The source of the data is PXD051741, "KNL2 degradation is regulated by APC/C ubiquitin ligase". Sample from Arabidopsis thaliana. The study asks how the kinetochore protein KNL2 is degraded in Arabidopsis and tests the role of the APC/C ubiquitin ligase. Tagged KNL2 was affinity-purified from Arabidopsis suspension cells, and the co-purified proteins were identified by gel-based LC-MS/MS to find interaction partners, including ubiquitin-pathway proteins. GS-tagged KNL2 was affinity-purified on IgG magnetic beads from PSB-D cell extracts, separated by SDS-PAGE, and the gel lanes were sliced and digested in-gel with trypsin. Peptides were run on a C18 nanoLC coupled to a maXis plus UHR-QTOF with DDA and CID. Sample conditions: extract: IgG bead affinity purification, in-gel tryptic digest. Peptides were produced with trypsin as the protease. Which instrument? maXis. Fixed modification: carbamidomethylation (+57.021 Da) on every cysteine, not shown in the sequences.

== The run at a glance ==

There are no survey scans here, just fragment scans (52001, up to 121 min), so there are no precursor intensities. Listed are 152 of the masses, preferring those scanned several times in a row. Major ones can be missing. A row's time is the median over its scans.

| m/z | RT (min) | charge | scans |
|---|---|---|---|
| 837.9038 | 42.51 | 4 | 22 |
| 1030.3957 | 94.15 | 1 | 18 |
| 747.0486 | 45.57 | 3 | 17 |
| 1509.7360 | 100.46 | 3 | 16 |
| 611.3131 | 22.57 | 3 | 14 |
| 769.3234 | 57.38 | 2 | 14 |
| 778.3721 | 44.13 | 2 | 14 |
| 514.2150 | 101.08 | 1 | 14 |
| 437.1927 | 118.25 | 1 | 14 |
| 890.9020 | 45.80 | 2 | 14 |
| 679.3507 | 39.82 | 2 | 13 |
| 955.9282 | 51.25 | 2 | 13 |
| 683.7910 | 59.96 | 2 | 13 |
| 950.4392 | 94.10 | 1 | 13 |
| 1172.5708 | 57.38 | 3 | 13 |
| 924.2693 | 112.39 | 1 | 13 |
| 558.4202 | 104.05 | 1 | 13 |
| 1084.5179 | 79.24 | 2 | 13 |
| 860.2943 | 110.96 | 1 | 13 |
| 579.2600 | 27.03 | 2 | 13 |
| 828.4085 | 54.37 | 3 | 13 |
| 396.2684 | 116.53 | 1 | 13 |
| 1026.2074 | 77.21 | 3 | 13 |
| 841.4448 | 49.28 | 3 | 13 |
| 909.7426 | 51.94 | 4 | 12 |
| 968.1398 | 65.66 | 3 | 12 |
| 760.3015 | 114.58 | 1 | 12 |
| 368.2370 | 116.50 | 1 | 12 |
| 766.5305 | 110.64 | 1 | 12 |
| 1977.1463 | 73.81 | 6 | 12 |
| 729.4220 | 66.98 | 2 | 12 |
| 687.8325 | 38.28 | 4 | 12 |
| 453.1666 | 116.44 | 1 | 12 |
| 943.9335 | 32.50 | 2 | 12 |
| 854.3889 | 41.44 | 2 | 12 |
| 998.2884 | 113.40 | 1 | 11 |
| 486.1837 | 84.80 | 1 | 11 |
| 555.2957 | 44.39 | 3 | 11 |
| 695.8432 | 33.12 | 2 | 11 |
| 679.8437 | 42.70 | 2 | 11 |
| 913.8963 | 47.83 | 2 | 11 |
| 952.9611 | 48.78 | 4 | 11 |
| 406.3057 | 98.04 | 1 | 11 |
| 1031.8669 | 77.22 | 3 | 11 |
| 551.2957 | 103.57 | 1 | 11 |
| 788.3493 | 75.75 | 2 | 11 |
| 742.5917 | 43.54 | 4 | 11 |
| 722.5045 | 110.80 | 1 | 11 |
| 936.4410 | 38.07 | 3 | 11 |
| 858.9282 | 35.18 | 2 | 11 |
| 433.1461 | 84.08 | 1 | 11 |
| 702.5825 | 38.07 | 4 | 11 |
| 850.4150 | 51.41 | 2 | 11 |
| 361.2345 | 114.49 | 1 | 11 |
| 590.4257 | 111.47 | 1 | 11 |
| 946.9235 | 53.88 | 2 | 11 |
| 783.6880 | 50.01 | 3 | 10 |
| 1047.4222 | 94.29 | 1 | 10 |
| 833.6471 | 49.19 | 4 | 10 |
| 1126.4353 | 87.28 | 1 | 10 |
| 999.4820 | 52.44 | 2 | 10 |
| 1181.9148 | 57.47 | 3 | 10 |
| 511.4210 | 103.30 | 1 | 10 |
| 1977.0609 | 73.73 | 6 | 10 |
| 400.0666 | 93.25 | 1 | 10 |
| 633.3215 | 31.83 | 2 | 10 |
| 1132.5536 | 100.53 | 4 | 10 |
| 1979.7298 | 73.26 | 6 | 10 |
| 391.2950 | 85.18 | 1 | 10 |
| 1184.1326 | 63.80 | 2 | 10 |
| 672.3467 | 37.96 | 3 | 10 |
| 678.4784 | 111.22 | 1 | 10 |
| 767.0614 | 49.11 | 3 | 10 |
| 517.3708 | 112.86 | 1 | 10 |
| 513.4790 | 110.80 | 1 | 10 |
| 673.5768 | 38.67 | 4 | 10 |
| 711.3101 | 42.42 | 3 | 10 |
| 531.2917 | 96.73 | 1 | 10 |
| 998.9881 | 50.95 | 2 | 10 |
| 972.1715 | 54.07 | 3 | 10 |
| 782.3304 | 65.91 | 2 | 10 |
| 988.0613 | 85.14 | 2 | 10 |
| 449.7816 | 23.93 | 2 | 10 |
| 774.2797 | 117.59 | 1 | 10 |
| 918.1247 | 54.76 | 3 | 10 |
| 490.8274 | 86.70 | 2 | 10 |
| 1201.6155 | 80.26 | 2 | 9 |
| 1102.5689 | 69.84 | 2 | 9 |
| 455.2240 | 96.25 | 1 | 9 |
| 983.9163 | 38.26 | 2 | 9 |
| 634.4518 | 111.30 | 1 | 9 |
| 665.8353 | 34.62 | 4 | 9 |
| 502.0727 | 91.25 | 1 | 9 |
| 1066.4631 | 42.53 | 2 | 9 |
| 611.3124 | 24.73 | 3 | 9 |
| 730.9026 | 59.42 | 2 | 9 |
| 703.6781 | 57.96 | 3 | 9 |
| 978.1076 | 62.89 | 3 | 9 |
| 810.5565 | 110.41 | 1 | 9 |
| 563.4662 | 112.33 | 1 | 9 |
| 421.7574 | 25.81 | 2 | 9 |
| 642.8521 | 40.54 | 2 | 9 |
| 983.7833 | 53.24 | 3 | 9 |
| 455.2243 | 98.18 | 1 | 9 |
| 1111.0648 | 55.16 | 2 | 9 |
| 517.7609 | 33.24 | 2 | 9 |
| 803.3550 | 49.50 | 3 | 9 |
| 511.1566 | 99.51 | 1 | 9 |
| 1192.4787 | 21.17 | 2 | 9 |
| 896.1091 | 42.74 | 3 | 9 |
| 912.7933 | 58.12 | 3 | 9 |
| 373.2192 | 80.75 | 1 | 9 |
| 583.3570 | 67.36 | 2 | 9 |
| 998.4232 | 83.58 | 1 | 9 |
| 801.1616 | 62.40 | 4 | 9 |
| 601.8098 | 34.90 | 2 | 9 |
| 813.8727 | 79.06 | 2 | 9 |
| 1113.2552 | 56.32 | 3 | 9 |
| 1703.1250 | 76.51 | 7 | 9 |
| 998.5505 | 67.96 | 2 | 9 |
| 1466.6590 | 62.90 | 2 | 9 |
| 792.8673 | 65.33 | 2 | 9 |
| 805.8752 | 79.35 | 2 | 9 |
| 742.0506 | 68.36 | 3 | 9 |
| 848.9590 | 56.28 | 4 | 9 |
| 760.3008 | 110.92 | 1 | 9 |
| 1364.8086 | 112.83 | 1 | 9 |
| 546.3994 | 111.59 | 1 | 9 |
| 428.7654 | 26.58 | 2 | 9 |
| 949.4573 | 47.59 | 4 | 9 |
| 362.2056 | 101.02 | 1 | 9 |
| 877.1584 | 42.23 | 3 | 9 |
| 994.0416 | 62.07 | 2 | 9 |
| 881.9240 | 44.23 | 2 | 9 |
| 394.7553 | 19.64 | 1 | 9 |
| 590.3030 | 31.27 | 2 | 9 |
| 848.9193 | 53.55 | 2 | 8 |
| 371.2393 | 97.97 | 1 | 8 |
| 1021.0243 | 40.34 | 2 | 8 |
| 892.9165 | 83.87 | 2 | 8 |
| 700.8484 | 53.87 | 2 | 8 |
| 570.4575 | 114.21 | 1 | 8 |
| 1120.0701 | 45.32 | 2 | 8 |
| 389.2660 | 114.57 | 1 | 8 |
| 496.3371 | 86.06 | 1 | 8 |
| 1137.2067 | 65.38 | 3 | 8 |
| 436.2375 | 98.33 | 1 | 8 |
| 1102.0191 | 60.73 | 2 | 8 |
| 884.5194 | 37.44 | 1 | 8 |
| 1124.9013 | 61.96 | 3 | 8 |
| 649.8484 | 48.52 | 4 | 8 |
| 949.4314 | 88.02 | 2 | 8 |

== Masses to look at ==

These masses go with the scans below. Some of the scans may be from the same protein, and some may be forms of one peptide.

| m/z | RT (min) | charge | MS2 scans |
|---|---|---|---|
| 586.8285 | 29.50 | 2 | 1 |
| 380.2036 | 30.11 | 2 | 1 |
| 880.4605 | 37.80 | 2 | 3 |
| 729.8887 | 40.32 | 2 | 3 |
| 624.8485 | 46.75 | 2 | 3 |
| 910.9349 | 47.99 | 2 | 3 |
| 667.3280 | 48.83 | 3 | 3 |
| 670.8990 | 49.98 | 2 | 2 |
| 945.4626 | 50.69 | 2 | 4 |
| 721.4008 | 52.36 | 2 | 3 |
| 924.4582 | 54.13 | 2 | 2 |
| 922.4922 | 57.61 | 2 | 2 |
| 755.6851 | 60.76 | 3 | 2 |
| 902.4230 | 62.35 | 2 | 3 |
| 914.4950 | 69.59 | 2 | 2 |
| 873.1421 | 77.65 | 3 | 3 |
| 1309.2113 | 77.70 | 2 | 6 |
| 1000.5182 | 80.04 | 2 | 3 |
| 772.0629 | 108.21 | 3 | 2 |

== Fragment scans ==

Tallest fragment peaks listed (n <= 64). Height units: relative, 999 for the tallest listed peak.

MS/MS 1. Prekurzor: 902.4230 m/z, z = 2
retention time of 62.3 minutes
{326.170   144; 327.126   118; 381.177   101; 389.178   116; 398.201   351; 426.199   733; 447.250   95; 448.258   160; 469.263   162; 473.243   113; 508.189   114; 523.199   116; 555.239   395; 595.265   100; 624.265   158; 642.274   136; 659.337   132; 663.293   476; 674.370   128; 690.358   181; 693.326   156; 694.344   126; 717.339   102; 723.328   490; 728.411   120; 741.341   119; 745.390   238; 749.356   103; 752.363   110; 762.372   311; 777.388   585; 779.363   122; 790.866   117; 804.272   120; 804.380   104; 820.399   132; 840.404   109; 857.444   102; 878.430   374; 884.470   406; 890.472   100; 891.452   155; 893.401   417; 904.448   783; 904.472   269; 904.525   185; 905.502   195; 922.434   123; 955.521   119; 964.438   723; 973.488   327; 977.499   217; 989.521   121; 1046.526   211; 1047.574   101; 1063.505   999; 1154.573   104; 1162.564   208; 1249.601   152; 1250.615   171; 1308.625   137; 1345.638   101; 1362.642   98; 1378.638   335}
Proposed peptide: [-17.0265]-QTNVESVVAMVDDNTAK
How sure: secure, 99%
From: Kinetochore protein NUF2 homolog (NUF2, Q8RXJ0)
Peak identities: b3+ = 327.126, a4+ = 398.201, b4+ = 426.199, b5+ = 555.239, b6-H2O+ = 624.265, b6+ = 642.274, y6+ = 663.293, b7-H2O+ = 723.328, b7+ = 741.341, y7+ = 762.372, b8+ = 840.404, y8+ = 893.401, y9+ = 964.438, y10+ = 1063.505, y11+ = 1162.564, y12+ = 1249.601, y12+ 13C = 1250.615, y13+ = 1378.638

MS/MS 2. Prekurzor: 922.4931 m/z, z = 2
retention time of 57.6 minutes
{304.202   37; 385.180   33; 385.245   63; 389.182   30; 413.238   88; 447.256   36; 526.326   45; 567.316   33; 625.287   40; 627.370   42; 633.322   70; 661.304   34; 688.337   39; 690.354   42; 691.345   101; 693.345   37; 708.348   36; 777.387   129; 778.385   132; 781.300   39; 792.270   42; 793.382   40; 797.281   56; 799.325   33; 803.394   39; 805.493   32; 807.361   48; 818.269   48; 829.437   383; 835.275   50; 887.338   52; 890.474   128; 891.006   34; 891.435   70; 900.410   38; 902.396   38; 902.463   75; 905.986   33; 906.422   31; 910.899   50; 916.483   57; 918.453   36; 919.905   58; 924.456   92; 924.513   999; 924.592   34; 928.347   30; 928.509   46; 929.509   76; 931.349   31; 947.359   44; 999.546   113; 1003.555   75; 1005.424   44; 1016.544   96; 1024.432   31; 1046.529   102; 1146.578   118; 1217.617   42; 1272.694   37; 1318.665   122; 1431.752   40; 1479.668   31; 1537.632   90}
Proposed peptide: AIDILTAM[+15.9949]AVPVELTDR
How sure: secure, 99%
From: T-complex protein 1 subunit delta (CCT4, Q9LV21)
Peak identities: a4+ = 385.245, int. AM[+15.9949]AV = 389.182, b4+ = 413.238, b5+ = 526.326, b6+ = 627.370, y5+ = 633.322, y7+ = 829.437, b9+ = 916.483, y8+ = 928.509, y9+ = 999.546, y10+ = 1146.578, y11+ = 1217.617, y12+ = 1318.665, y13+ = 1431.752

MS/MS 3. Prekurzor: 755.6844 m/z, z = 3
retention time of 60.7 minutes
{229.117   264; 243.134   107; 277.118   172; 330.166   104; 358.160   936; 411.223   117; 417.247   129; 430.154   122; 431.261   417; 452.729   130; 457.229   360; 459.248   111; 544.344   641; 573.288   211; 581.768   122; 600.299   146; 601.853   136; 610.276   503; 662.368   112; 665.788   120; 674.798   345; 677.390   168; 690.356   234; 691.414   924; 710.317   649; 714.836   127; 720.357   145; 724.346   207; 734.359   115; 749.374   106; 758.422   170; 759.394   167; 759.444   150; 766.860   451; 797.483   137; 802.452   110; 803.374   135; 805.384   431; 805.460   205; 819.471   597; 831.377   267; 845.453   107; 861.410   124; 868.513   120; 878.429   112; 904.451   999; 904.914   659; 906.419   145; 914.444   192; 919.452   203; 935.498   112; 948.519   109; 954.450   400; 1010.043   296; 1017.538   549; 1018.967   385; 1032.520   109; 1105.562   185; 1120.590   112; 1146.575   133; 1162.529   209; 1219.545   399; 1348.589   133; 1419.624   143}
Proposed peptide: DIEVFELAEGPSEEFNHFR
How sure: secure, 99%
From: Probable E3 ubiquitin-protein ligase ARI5 (ARI5, Q8L829)
Peak identities: b2+ = 229.117, int. IE = 243.134, int. FE = 277.118, a3+ = 330.166, b3+ = 358.160, b4+ = 457.229, y3+ = 459.248, y4+ = 573.288, y9++ = 581.768, y10++ = 610.276, y11-H2O++ = 665.788, y11++ = 674.798, y12++ = 710.317, y5+ = 720.357, y13++ = 766.860, y14++ = 831.377, y15++ = 904.914, y16++ = 954.450, y17++ = 1018.967, y9+ = 1162.529, y10+ = 1219.545, y11+ = 1348.589, y12+ = 1419.624

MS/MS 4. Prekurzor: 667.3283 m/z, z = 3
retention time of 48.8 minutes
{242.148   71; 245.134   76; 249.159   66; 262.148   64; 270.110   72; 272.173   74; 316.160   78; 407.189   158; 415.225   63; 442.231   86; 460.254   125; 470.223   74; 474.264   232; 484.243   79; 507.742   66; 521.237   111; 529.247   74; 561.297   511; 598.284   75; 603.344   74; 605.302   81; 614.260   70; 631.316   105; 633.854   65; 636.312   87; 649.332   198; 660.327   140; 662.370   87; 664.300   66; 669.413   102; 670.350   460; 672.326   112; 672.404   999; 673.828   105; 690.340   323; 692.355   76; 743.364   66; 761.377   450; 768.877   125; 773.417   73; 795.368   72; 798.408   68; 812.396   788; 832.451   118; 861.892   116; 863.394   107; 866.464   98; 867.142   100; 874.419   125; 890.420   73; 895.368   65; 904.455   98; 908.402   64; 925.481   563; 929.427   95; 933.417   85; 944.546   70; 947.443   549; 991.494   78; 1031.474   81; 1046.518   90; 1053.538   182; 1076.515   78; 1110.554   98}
Proposed peptide: KPFFEYLQGEAESGLER
How sure: secure, 99%
From: Probable E3 ubiquitin-protein ligase ARI5 (ARI5, Q8L829)
Peak identities: int. LQ = 242.148, y4+ = 474.264, int. PFFE = 521.237, y10-H2O++ = 529.247, y5+ = 561.297, b5-H2O+ = 631.316, b5+ = 649.332, y6-H2O+ = 672.326, y6+ = 690.340, y7-H2O+ = 743.364, y7+ = 761.377, b6-NH3+ = 795.368, b6+ = 812.396, y8+ = 890.420, b7+ = 925.481, y9-H2O+ = 929.427, y9+ = 947.443, b8+ = 1053.538, b9+ = 1110.554

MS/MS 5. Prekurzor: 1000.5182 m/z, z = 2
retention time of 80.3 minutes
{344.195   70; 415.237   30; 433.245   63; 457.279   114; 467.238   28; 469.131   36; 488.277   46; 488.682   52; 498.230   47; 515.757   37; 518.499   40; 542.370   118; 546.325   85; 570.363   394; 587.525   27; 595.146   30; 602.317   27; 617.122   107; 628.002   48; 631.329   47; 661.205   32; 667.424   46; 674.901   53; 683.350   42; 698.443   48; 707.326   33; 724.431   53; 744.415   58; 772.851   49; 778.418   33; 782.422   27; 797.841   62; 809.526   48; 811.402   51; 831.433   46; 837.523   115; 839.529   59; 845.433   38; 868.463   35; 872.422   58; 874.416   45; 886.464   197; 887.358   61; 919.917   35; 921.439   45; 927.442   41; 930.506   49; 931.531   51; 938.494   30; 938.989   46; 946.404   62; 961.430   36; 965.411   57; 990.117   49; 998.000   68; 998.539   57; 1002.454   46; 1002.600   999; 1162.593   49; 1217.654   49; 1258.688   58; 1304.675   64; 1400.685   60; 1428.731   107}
Proposed peptide: DLPFVQELEANIEQLNK
How sure: probable, 90%
From: Kinetochore protein NUF2 homolog (NUF2, Q8RXJ0)
Peak identities: y5+ = 631.329, b6-NH3+ = 683.350, y6+ = 744.415, b7-H2O+ = 811.402, y15++ = 886.464, y12+ = 1428.731

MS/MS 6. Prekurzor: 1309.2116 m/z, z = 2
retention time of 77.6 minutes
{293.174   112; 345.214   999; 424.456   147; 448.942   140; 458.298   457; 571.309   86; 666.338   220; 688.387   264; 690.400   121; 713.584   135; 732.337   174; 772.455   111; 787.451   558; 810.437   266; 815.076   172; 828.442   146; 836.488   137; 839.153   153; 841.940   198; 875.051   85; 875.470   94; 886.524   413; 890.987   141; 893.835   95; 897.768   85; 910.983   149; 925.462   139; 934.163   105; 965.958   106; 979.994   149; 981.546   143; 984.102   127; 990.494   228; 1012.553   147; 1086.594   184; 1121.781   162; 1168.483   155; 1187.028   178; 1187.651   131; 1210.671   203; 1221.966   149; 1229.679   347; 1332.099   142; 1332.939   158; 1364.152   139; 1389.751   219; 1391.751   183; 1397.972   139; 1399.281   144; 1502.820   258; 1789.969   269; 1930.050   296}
Proposed peptide: TALVDAASVSSLLTTTEAVVTEIPTK
How sure: probable, 90%
From: Chaperonin CPN60-like 1, mitochondrial (At2g33210, Q8L7B5)
Peak identities: y3+ = 345.214, y4+ = 458.298, b6+ = 571.309, y6+ = 688.387, y7+ = 787.451, b9-H2O+ = 810.437, b9+ = 828.442, y8+ = 886.524, y10+ = 1086.594, y11+ = 1187.651, b13-H2O+ = 1210.671, y13+ = 1389.751, y14+ = 1502.820, y17+ = 1789.969, b20+ = 1930.050

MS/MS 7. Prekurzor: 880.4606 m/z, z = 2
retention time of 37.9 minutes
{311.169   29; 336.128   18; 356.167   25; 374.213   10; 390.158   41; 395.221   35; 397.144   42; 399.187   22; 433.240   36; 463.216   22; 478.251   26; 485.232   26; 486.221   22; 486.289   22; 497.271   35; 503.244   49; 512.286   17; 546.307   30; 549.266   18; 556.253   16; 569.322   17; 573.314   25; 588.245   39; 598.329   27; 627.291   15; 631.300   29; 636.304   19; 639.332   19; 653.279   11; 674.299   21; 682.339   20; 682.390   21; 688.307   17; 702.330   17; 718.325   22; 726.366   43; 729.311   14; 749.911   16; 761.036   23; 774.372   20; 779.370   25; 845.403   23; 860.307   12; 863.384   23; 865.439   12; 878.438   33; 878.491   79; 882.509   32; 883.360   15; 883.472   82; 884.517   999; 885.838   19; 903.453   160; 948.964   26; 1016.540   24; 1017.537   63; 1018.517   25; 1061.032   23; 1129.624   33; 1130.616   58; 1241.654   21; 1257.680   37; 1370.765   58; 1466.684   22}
Proposed peptide: SSSQLQLINEQVTNAK
How sure: probable, 90%
From: Kinetochore protein NUF2 homolog (NUF2, Q8RXJ0)
Peak identities: b4+ = 390.158, y4+ = 433.240, b5-H2O+ = 485.232, b5-NH3+ = 486.221, b5+ = 503.244, b6+ = 631.300, b7-H2O+ = 726.366, y13++ = 749.911, y8+ = 903.453, y9+ = 1016.540, y10+ = 1129.624, y11+ = 1257.680, y12+ = 1370.765

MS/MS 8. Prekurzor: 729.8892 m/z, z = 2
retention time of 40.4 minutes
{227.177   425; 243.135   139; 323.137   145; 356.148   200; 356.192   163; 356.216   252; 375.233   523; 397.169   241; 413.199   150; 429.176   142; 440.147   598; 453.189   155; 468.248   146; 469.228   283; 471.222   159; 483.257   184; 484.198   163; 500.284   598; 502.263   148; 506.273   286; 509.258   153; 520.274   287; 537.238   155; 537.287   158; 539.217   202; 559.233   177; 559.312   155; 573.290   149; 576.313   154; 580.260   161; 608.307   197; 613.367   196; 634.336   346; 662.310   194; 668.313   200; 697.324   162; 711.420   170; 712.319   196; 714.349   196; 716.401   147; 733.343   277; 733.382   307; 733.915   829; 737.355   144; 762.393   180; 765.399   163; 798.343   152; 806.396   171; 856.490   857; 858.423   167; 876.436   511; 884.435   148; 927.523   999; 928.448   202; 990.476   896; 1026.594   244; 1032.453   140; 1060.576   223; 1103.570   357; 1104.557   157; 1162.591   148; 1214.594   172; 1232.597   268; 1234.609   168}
Proposed peptide: ILELNNQQMSLR
How sure: secure, 99%
From: Kinetochore protein NUF2 homolog (NUF2, Q8RXJ0)
Peak identities: b2+ = 227.177, b3+ = 356.216, y3+ = 375.233, int. ELNN = 471.222, y4+ = 506.273, y5+ = 634.336, y6+ = 762.393, y7-H2O+ = 858.423, y7+ = 876.436, y8+ = 990.476, y9+ = 1103.570, y10-H2O+ = 1214.594, y10+ = 1232.597

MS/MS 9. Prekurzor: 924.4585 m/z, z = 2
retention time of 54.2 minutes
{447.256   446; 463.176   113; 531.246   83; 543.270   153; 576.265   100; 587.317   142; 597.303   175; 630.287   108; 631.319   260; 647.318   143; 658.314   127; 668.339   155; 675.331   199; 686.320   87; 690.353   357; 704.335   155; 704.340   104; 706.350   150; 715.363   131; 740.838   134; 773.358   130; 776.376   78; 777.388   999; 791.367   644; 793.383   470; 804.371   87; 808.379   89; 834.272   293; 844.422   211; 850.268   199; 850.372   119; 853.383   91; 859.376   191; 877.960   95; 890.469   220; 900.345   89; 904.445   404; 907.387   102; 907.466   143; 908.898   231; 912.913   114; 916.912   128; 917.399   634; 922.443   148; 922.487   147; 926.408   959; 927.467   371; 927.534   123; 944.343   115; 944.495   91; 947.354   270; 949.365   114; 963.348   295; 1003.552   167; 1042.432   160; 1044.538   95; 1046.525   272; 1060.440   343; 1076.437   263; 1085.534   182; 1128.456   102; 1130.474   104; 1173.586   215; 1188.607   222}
Proposed peptide: AEFDLVETVQENANLR
How sure: probable, 90%
From: Kinetochore protein NUF2 homolog (NUF2, Q8RXJ0)
Peak identities: b4+ = 463.176, b5+ = 576.265, y5+ = 587.317, b6+ = 675.331, a7+ = 776.376, b7+ = 804.371, y7+ = 844.422, y9+ = 1044.538, y10+ = 1173.586

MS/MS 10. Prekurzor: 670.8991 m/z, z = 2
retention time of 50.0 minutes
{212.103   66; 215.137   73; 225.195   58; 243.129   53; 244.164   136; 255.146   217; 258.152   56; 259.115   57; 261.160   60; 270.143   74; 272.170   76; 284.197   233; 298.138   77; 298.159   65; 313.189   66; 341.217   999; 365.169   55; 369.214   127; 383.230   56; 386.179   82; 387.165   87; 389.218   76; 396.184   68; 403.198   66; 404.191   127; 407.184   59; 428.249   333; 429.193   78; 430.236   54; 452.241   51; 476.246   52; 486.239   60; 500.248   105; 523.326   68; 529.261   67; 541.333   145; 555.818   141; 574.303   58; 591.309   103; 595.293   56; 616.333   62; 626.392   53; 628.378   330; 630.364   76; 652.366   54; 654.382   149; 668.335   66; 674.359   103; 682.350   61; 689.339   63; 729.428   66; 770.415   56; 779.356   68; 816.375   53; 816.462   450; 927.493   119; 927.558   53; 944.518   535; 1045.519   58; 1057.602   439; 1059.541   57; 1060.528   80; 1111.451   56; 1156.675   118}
Proposed peptide: IAVIQFQISPPK
How sure: secure, 99%
From: T-complex protein 1 subunit delta (CCT4, Q9LV21)
Peak identities: y2+ = 244.164, b3+ = 284.197, y3+ = 341.217, int. IQF = 389.218, int. QFQ = 404.191, y4+ = 428.249, int. FQIS = 476.246, y5-H2O+ = 523.326, y5+ = 541.333, y6-NH3+ = 652.366, y7+ = 816.462, y8-NH3+ = 927.493, y8+ = 944.518, y9+ = 1057.602, y10+ = 1156.675

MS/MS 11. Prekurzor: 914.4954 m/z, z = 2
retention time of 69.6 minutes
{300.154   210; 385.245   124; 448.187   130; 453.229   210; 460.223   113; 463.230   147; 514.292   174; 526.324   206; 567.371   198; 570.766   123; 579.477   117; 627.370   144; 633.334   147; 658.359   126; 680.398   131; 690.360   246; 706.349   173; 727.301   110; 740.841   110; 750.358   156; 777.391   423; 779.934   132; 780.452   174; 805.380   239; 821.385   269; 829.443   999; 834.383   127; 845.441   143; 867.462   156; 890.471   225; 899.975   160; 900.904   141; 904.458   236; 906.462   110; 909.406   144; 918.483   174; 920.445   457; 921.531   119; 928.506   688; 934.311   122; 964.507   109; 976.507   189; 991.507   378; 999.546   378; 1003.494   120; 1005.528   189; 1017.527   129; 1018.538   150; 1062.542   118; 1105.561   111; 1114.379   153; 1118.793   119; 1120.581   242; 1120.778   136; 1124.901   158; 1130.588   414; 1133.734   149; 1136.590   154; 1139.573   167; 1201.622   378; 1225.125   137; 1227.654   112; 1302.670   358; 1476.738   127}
Against scan 2, the neutral mass is about 16.00 Da lighter. Recurring here: that scan's b5+, b6+ and y8+. Moved by the same mass: scan 2's y10+ to 1130.588, y11+ to 1201.622, y12+ to 1302.670.
Proposed peptide: AIDILTAMAVPVELTDR
How sure: probable, 90%
From: T-complex protein 1 subunit delta (CCT4, Q9LV21)
Peak identities: b3+ = 300.154, b5+ = 526.324, b6+ = 627.370, b7-H2O+ = 680.398, b8+ = 829.443, y8+ = 928.506, b10+ = 999.546, y10+ = 1130.588, y11+ = 1201.622, y12+ = 1302.670

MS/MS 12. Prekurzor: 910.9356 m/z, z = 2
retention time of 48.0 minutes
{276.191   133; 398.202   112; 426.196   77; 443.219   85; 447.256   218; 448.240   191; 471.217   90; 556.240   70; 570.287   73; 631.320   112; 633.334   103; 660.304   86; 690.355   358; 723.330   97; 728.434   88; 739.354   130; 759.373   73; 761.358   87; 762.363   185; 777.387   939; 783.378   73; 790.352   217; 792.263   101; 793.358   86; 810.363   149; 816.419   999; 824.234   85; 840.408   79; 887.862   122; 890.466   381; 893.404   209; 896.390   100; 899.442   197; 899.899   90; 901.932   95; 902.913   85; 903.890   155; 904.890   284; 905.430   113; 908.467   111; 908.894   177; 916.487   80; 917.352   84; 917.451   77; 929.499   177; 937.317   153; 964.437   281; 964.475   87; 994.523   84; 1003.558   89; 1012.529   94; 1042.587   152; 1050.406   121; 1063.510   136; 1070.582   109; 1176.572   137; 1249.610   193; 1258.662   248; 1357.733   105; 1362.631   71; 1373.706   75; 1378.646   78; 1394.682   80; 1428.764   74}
Against scan 1, the neutral mass is about 17.03 Da heavier. Shared peaks include scan 1's y7+, y8+, y9+, y10+, y12+ and y13+. Moved by the same mass: that scan's b4+ to 443.219.
Proposed peptide: QTNVESVVAMVDDNTAK
How sure: probable, 90%
From: Kinetochore protein NUF2 homolog (NUF2, Q8RXJ0)
Peak identities: b4-NH3+ = 426.196, b4+ = 443.219, y14++ = 739.354, y7+ = 762.363, b8-NH3+ = 840.408, y8+ = 893.404, p-H2O++ = 901.932, y9+ = 964.437, y10+ = 1063.510, y12+ = 1249.610, y13+ = 1378.646

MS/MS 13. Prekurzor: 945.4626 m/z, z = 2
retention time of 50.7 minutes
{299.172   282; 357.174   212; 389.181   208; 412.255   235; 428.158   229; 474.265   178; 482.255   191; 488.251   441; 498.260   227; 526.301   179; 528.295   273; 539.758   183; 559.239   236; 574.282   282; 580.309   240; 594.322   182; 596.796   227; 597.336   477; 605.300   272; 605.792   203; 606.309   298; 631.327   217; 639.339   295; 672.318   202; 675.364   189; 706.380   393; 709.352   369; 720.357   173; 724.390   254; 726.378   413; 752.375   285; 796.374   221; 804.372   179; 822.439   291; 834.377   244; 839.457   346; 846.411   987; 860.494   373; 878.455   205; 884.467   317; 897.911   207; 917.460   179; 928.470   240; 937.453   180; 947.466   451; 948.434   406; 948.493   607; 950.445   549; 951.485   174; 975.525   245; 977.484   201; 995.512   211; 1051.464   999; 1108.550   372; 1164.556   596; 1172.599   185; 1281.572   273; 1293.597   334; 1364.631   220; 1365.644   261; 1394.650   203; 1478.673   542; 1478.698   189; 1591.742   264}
Proposed peptide: VAQLNAEIGEFDEAVER
How sure: secure, 99%
From: Kinetochore protein NUF2 homolog (NUF2, Q8RXJ0)
Peak identities: b3+ = 299.172, b4+ = 412.255, y4+ = 474.265, b5+ = 526.301, b6-NH3+ = 580.309, b6+ = 597.336, b7-NH3+ = 709.352, b7+ = 726.378, y14++ = 796.374, b8-NH3+ = 822.439, b8+ = 839.457, y9+ = 1051.464, y10+ = 1164.556, b11+ = 1172.599, y11+ = 1293.597, y12+ = 1364.631, y12+ 13C = 1365.644, y13+ = 1478.673, y14+ = 1591.742

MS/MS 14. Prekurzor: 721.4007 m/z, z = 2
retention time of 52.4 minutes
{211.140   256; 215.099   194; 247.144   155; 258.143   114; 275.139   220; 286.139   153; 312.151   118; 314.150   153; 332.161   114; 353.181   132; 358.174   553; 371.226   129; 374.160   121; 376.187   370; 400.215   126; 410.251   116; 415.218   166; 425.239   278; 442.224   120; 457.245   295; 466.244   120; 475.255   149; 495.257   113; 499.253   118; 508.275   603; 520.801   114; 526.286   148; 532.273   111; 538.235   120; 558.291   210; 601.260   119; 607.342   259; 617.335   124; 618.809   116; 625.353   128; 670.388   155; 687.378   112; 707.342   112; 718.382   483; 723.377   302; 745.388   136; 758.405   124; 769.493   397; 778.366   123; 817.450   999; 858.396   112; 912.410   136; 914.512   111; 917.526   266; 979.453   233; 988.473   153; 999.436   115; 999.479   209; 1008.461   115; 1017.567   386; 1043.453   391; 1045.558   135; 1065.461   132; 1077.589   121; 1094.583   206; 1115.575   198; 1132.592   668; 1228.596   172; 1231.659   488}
Proposed peptide: [+26.0157]-LAVDTVVTNLQSR
How sure: probable, 85%
Runners-up: anything else (outside chance, 15%)
From: Chaperonin CPN60-like 1, mitochondrial (At2g33210, Q8L7B5)
Peak identities: b2+ = 211.140, int. AVD = 286.139, int. VDTV = 415.218, b4+ = 425.239, b5-H2O+ = 508.275, b5+ = 526.286, y10-NH3++ = 558.291, b6-H2O+ = 607.342, y5+ = 617.335, b6+ = 625.353, y6+ = 718.382, y7+ = 817.450, y9+ = 1017.567, y10-NH3+ = 1115.575, y10+ = 1132.592, y11+ = 1231.659

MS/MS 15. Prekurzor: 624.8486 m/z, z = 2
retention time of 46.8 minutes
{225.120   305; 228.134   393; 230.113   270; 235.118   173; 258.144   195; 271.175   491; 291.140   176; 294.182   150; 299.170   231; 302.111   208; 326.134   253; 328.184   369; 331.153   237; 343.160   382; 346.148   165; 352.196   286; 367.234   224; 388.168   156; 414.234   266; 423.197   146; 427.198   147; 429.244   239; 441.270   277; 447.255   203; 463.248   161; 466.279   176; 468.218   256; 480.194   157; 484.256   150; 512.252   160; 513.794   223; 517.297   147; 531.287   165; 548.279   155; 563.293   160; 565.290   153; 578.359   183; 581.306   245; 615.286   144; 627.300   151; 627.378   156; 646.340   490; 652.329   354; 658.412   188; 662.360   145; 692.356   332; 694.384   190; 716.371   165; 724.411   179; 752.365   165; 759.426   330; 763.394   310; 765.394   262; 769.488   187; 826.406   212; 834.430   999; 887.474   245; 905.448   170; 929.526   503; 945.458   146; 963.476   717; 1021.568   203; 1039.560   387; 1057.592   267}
Proposed peptide: unknown

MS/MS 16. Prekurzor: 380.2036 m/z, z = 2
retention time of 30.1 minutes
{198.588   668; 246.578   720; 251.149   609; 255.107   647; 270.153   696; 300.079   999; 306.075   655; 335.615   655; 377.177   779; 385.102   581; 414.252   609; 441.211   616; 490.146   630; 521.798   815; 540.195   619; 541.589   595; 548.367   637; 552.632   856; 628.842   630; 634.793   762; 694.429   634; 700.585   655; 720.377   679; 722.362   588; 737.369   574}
Proposed peptide: unassigned

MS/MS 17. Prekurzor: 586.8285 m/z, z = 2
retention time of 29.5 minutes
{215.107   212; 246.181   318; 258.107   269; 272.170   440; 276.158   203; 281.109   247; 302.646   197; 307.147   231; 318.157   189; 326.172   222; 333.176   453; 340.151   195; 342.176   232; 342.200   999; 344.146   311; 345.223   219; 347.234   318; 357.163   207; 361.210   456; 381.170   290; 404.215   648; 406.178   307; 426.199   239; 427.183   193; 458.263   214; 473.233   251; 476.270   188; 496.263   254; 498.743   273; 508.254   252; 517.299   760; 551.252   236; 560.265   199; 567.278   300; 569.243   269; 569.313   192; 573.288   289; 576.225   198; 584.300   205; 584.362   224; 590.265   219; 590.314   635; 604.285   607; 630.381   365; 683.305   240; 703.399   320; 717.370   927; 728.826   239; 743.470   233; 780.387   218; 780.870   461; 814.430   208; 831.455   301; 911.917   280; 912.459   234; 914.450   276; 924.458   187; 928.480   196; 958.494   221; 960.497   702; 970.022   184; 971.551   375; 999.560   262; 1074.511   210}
Proposed peptide: IVEQLNESLK
How sure: secure, 99%
From: Kinetochore protein NUF2 homolog (NUF2, Q8RXJ0)
Peak identities: b3+ = 342.200, y4-H2O+ = 458.263, y4+ = 476.270, y5-NH3+ = 573.288, y5+ = 590.314, y6+ = 703.399, y7-NH3+ = 814.430, y7+ = 831.455, y8+ = 960.497

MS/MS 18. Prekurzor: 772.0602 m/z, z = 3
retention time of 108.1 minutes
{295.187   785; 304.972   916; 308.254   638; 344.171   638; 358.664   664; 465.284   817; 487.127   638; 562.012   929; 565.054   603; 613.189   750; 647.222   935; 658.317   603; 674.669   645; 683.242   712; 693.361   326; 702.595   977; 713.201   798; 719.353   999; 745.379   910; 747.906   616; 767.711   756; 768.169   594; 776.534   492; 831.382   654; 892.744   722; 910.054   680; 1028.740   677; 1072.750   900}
Proposed peptide: none found

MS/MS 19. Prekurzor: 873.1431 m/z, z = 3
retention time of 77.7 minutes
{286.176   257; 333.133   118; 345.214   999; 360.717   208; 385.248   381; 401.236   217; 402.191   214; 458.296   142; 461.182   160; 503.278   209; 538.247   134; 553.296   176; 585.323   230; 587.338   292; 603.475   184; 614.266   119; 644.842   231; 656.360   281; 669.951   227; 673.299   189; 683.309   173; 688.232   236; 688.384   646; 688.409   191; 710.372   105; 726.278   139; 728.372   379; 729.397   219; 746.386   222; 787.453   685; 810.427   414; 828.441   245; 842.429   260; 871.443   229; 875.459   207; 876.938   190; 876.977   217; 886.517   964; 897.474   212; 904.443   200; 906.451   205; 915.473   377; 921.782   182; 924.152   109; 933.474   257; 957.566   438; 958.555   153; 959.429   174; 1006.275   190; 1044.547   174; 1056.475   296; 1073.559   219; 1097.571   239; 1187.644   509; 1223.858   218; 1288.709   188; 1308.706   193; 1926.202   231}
The same neutral mass as scan 6, at another charge and at about the same time. Recurring here: scan 6's b9+, y3+, y4+, y6+, y7+, y8+ and y11+.
Proposed peptide: TALVDAASVSSLLTTTEAVVTEIPTK
How sure: secure, 99%
From: Chaperonin CPN60-like 1, mitochondrial (At2g33210, Q8L7B5)
Peak identities: b3+ = 286.176, y3+ = 345.214, b4+ = 385.248, int. SSLL = 401.236, y4+ = 458.296, b6-H2O+ = 553.296, y11-H2O++ = 585.323, y5+ = 587.338, y12++ = 644.842, y6+ = 688.384, y7+ = 787.453, b9-H2O+ = 810.427, b9+ = 828.441, y8+ = 886.517, b10-H2O+ = 897.474, b10+ = 915.473, y9+ = 957.566, b12-H2O+ = 1097.571, y11+ = 1187.644, y12+ = 1288.709

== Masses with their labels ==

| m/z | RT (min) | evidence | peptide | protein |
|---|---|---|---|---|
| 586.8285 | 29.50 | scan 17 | IVEQLNESLK | NUF2 |
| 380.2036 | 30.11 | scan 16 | unknown | - |
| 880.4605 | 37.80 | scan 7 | SSSQLQLINEQVTNAK | NUF2 |
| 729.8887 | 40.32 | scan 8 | ILELNNQQMSLR | NUF2 |
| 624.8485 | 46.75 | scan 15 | unknown | - |
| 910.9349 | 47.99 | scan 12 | QTNVESVVAMVDDNTAK | NUF2 |
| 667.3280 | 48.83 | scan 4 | KPFFEYLQGEAESGLER | ARI5 |
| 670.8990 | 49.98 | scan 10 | IAVIQFQISPPK | CCT4 |
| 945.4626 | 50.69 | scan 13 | VAQLNAEIGEFDEAVER | NUF2 |
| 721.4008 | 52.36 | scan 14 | [+26.0157]-LAVDTVVTNLQSR | At2g33210 |
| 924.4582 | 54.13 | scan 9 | AEFDLVETVQENANLR | NUF2 |
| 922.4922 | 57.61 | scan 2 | AIDILTAM[+15.9949]AVPVELTDR | CCT4 |
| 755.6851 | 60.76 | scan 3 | DIEVFELAEGPSEEFNHFR | ARI5 |
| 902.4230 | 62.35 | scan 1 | [-17.0265]-QTNVESVVAMVDDNTAK | NUF2 |
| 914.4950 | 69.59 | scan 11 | AIDILTAMAVPVELTDR | CCT4 |
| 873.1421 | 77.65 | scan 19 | TALVDAASVSSLLTTTEAVVTEIPTK | At2g33210 |
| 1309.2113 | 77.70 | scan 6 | TALVDAASVSSLLTTTEAVVTEIPTK | At2g33210 |
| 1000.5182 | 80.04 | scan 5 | DLPFVQELEANIEQLNK | NUF2 |
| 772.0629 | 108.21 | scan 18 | unknown | - |

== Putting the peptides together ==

- Scans 1, 5, 7, 8, 9, 12, 13 and 17: 7 peptides of Kinetochore protein NUF2 homolog (NUF2, Q8RXJ0). These scans cover residues 156-189, 191-202, 222-237, 292-307, 340-349 and 384-400 of its 440 residues.
- Scans 2, 10 and 11: 2 peptides of T-complex protein 1 subunit delta (CCT4, Q9LV21). These scans cover residues 140-156 and 244-255 of its 536 residues.
- Scans 3 and 4: 2 peptides of Probable E3 ubiquitin-protein ligase ARI5 (ARI5, Q8L829). These scans cover residues 442-458 and 466-484 of its 552 residues.
- Scans 6, 14 and 19: 2 peptides of Chaperonin CPN60-like 1, mitochondrial (At2g33210, Q8L7B5). These scans cover residues 153-165 and 534-559 of its 585 residues.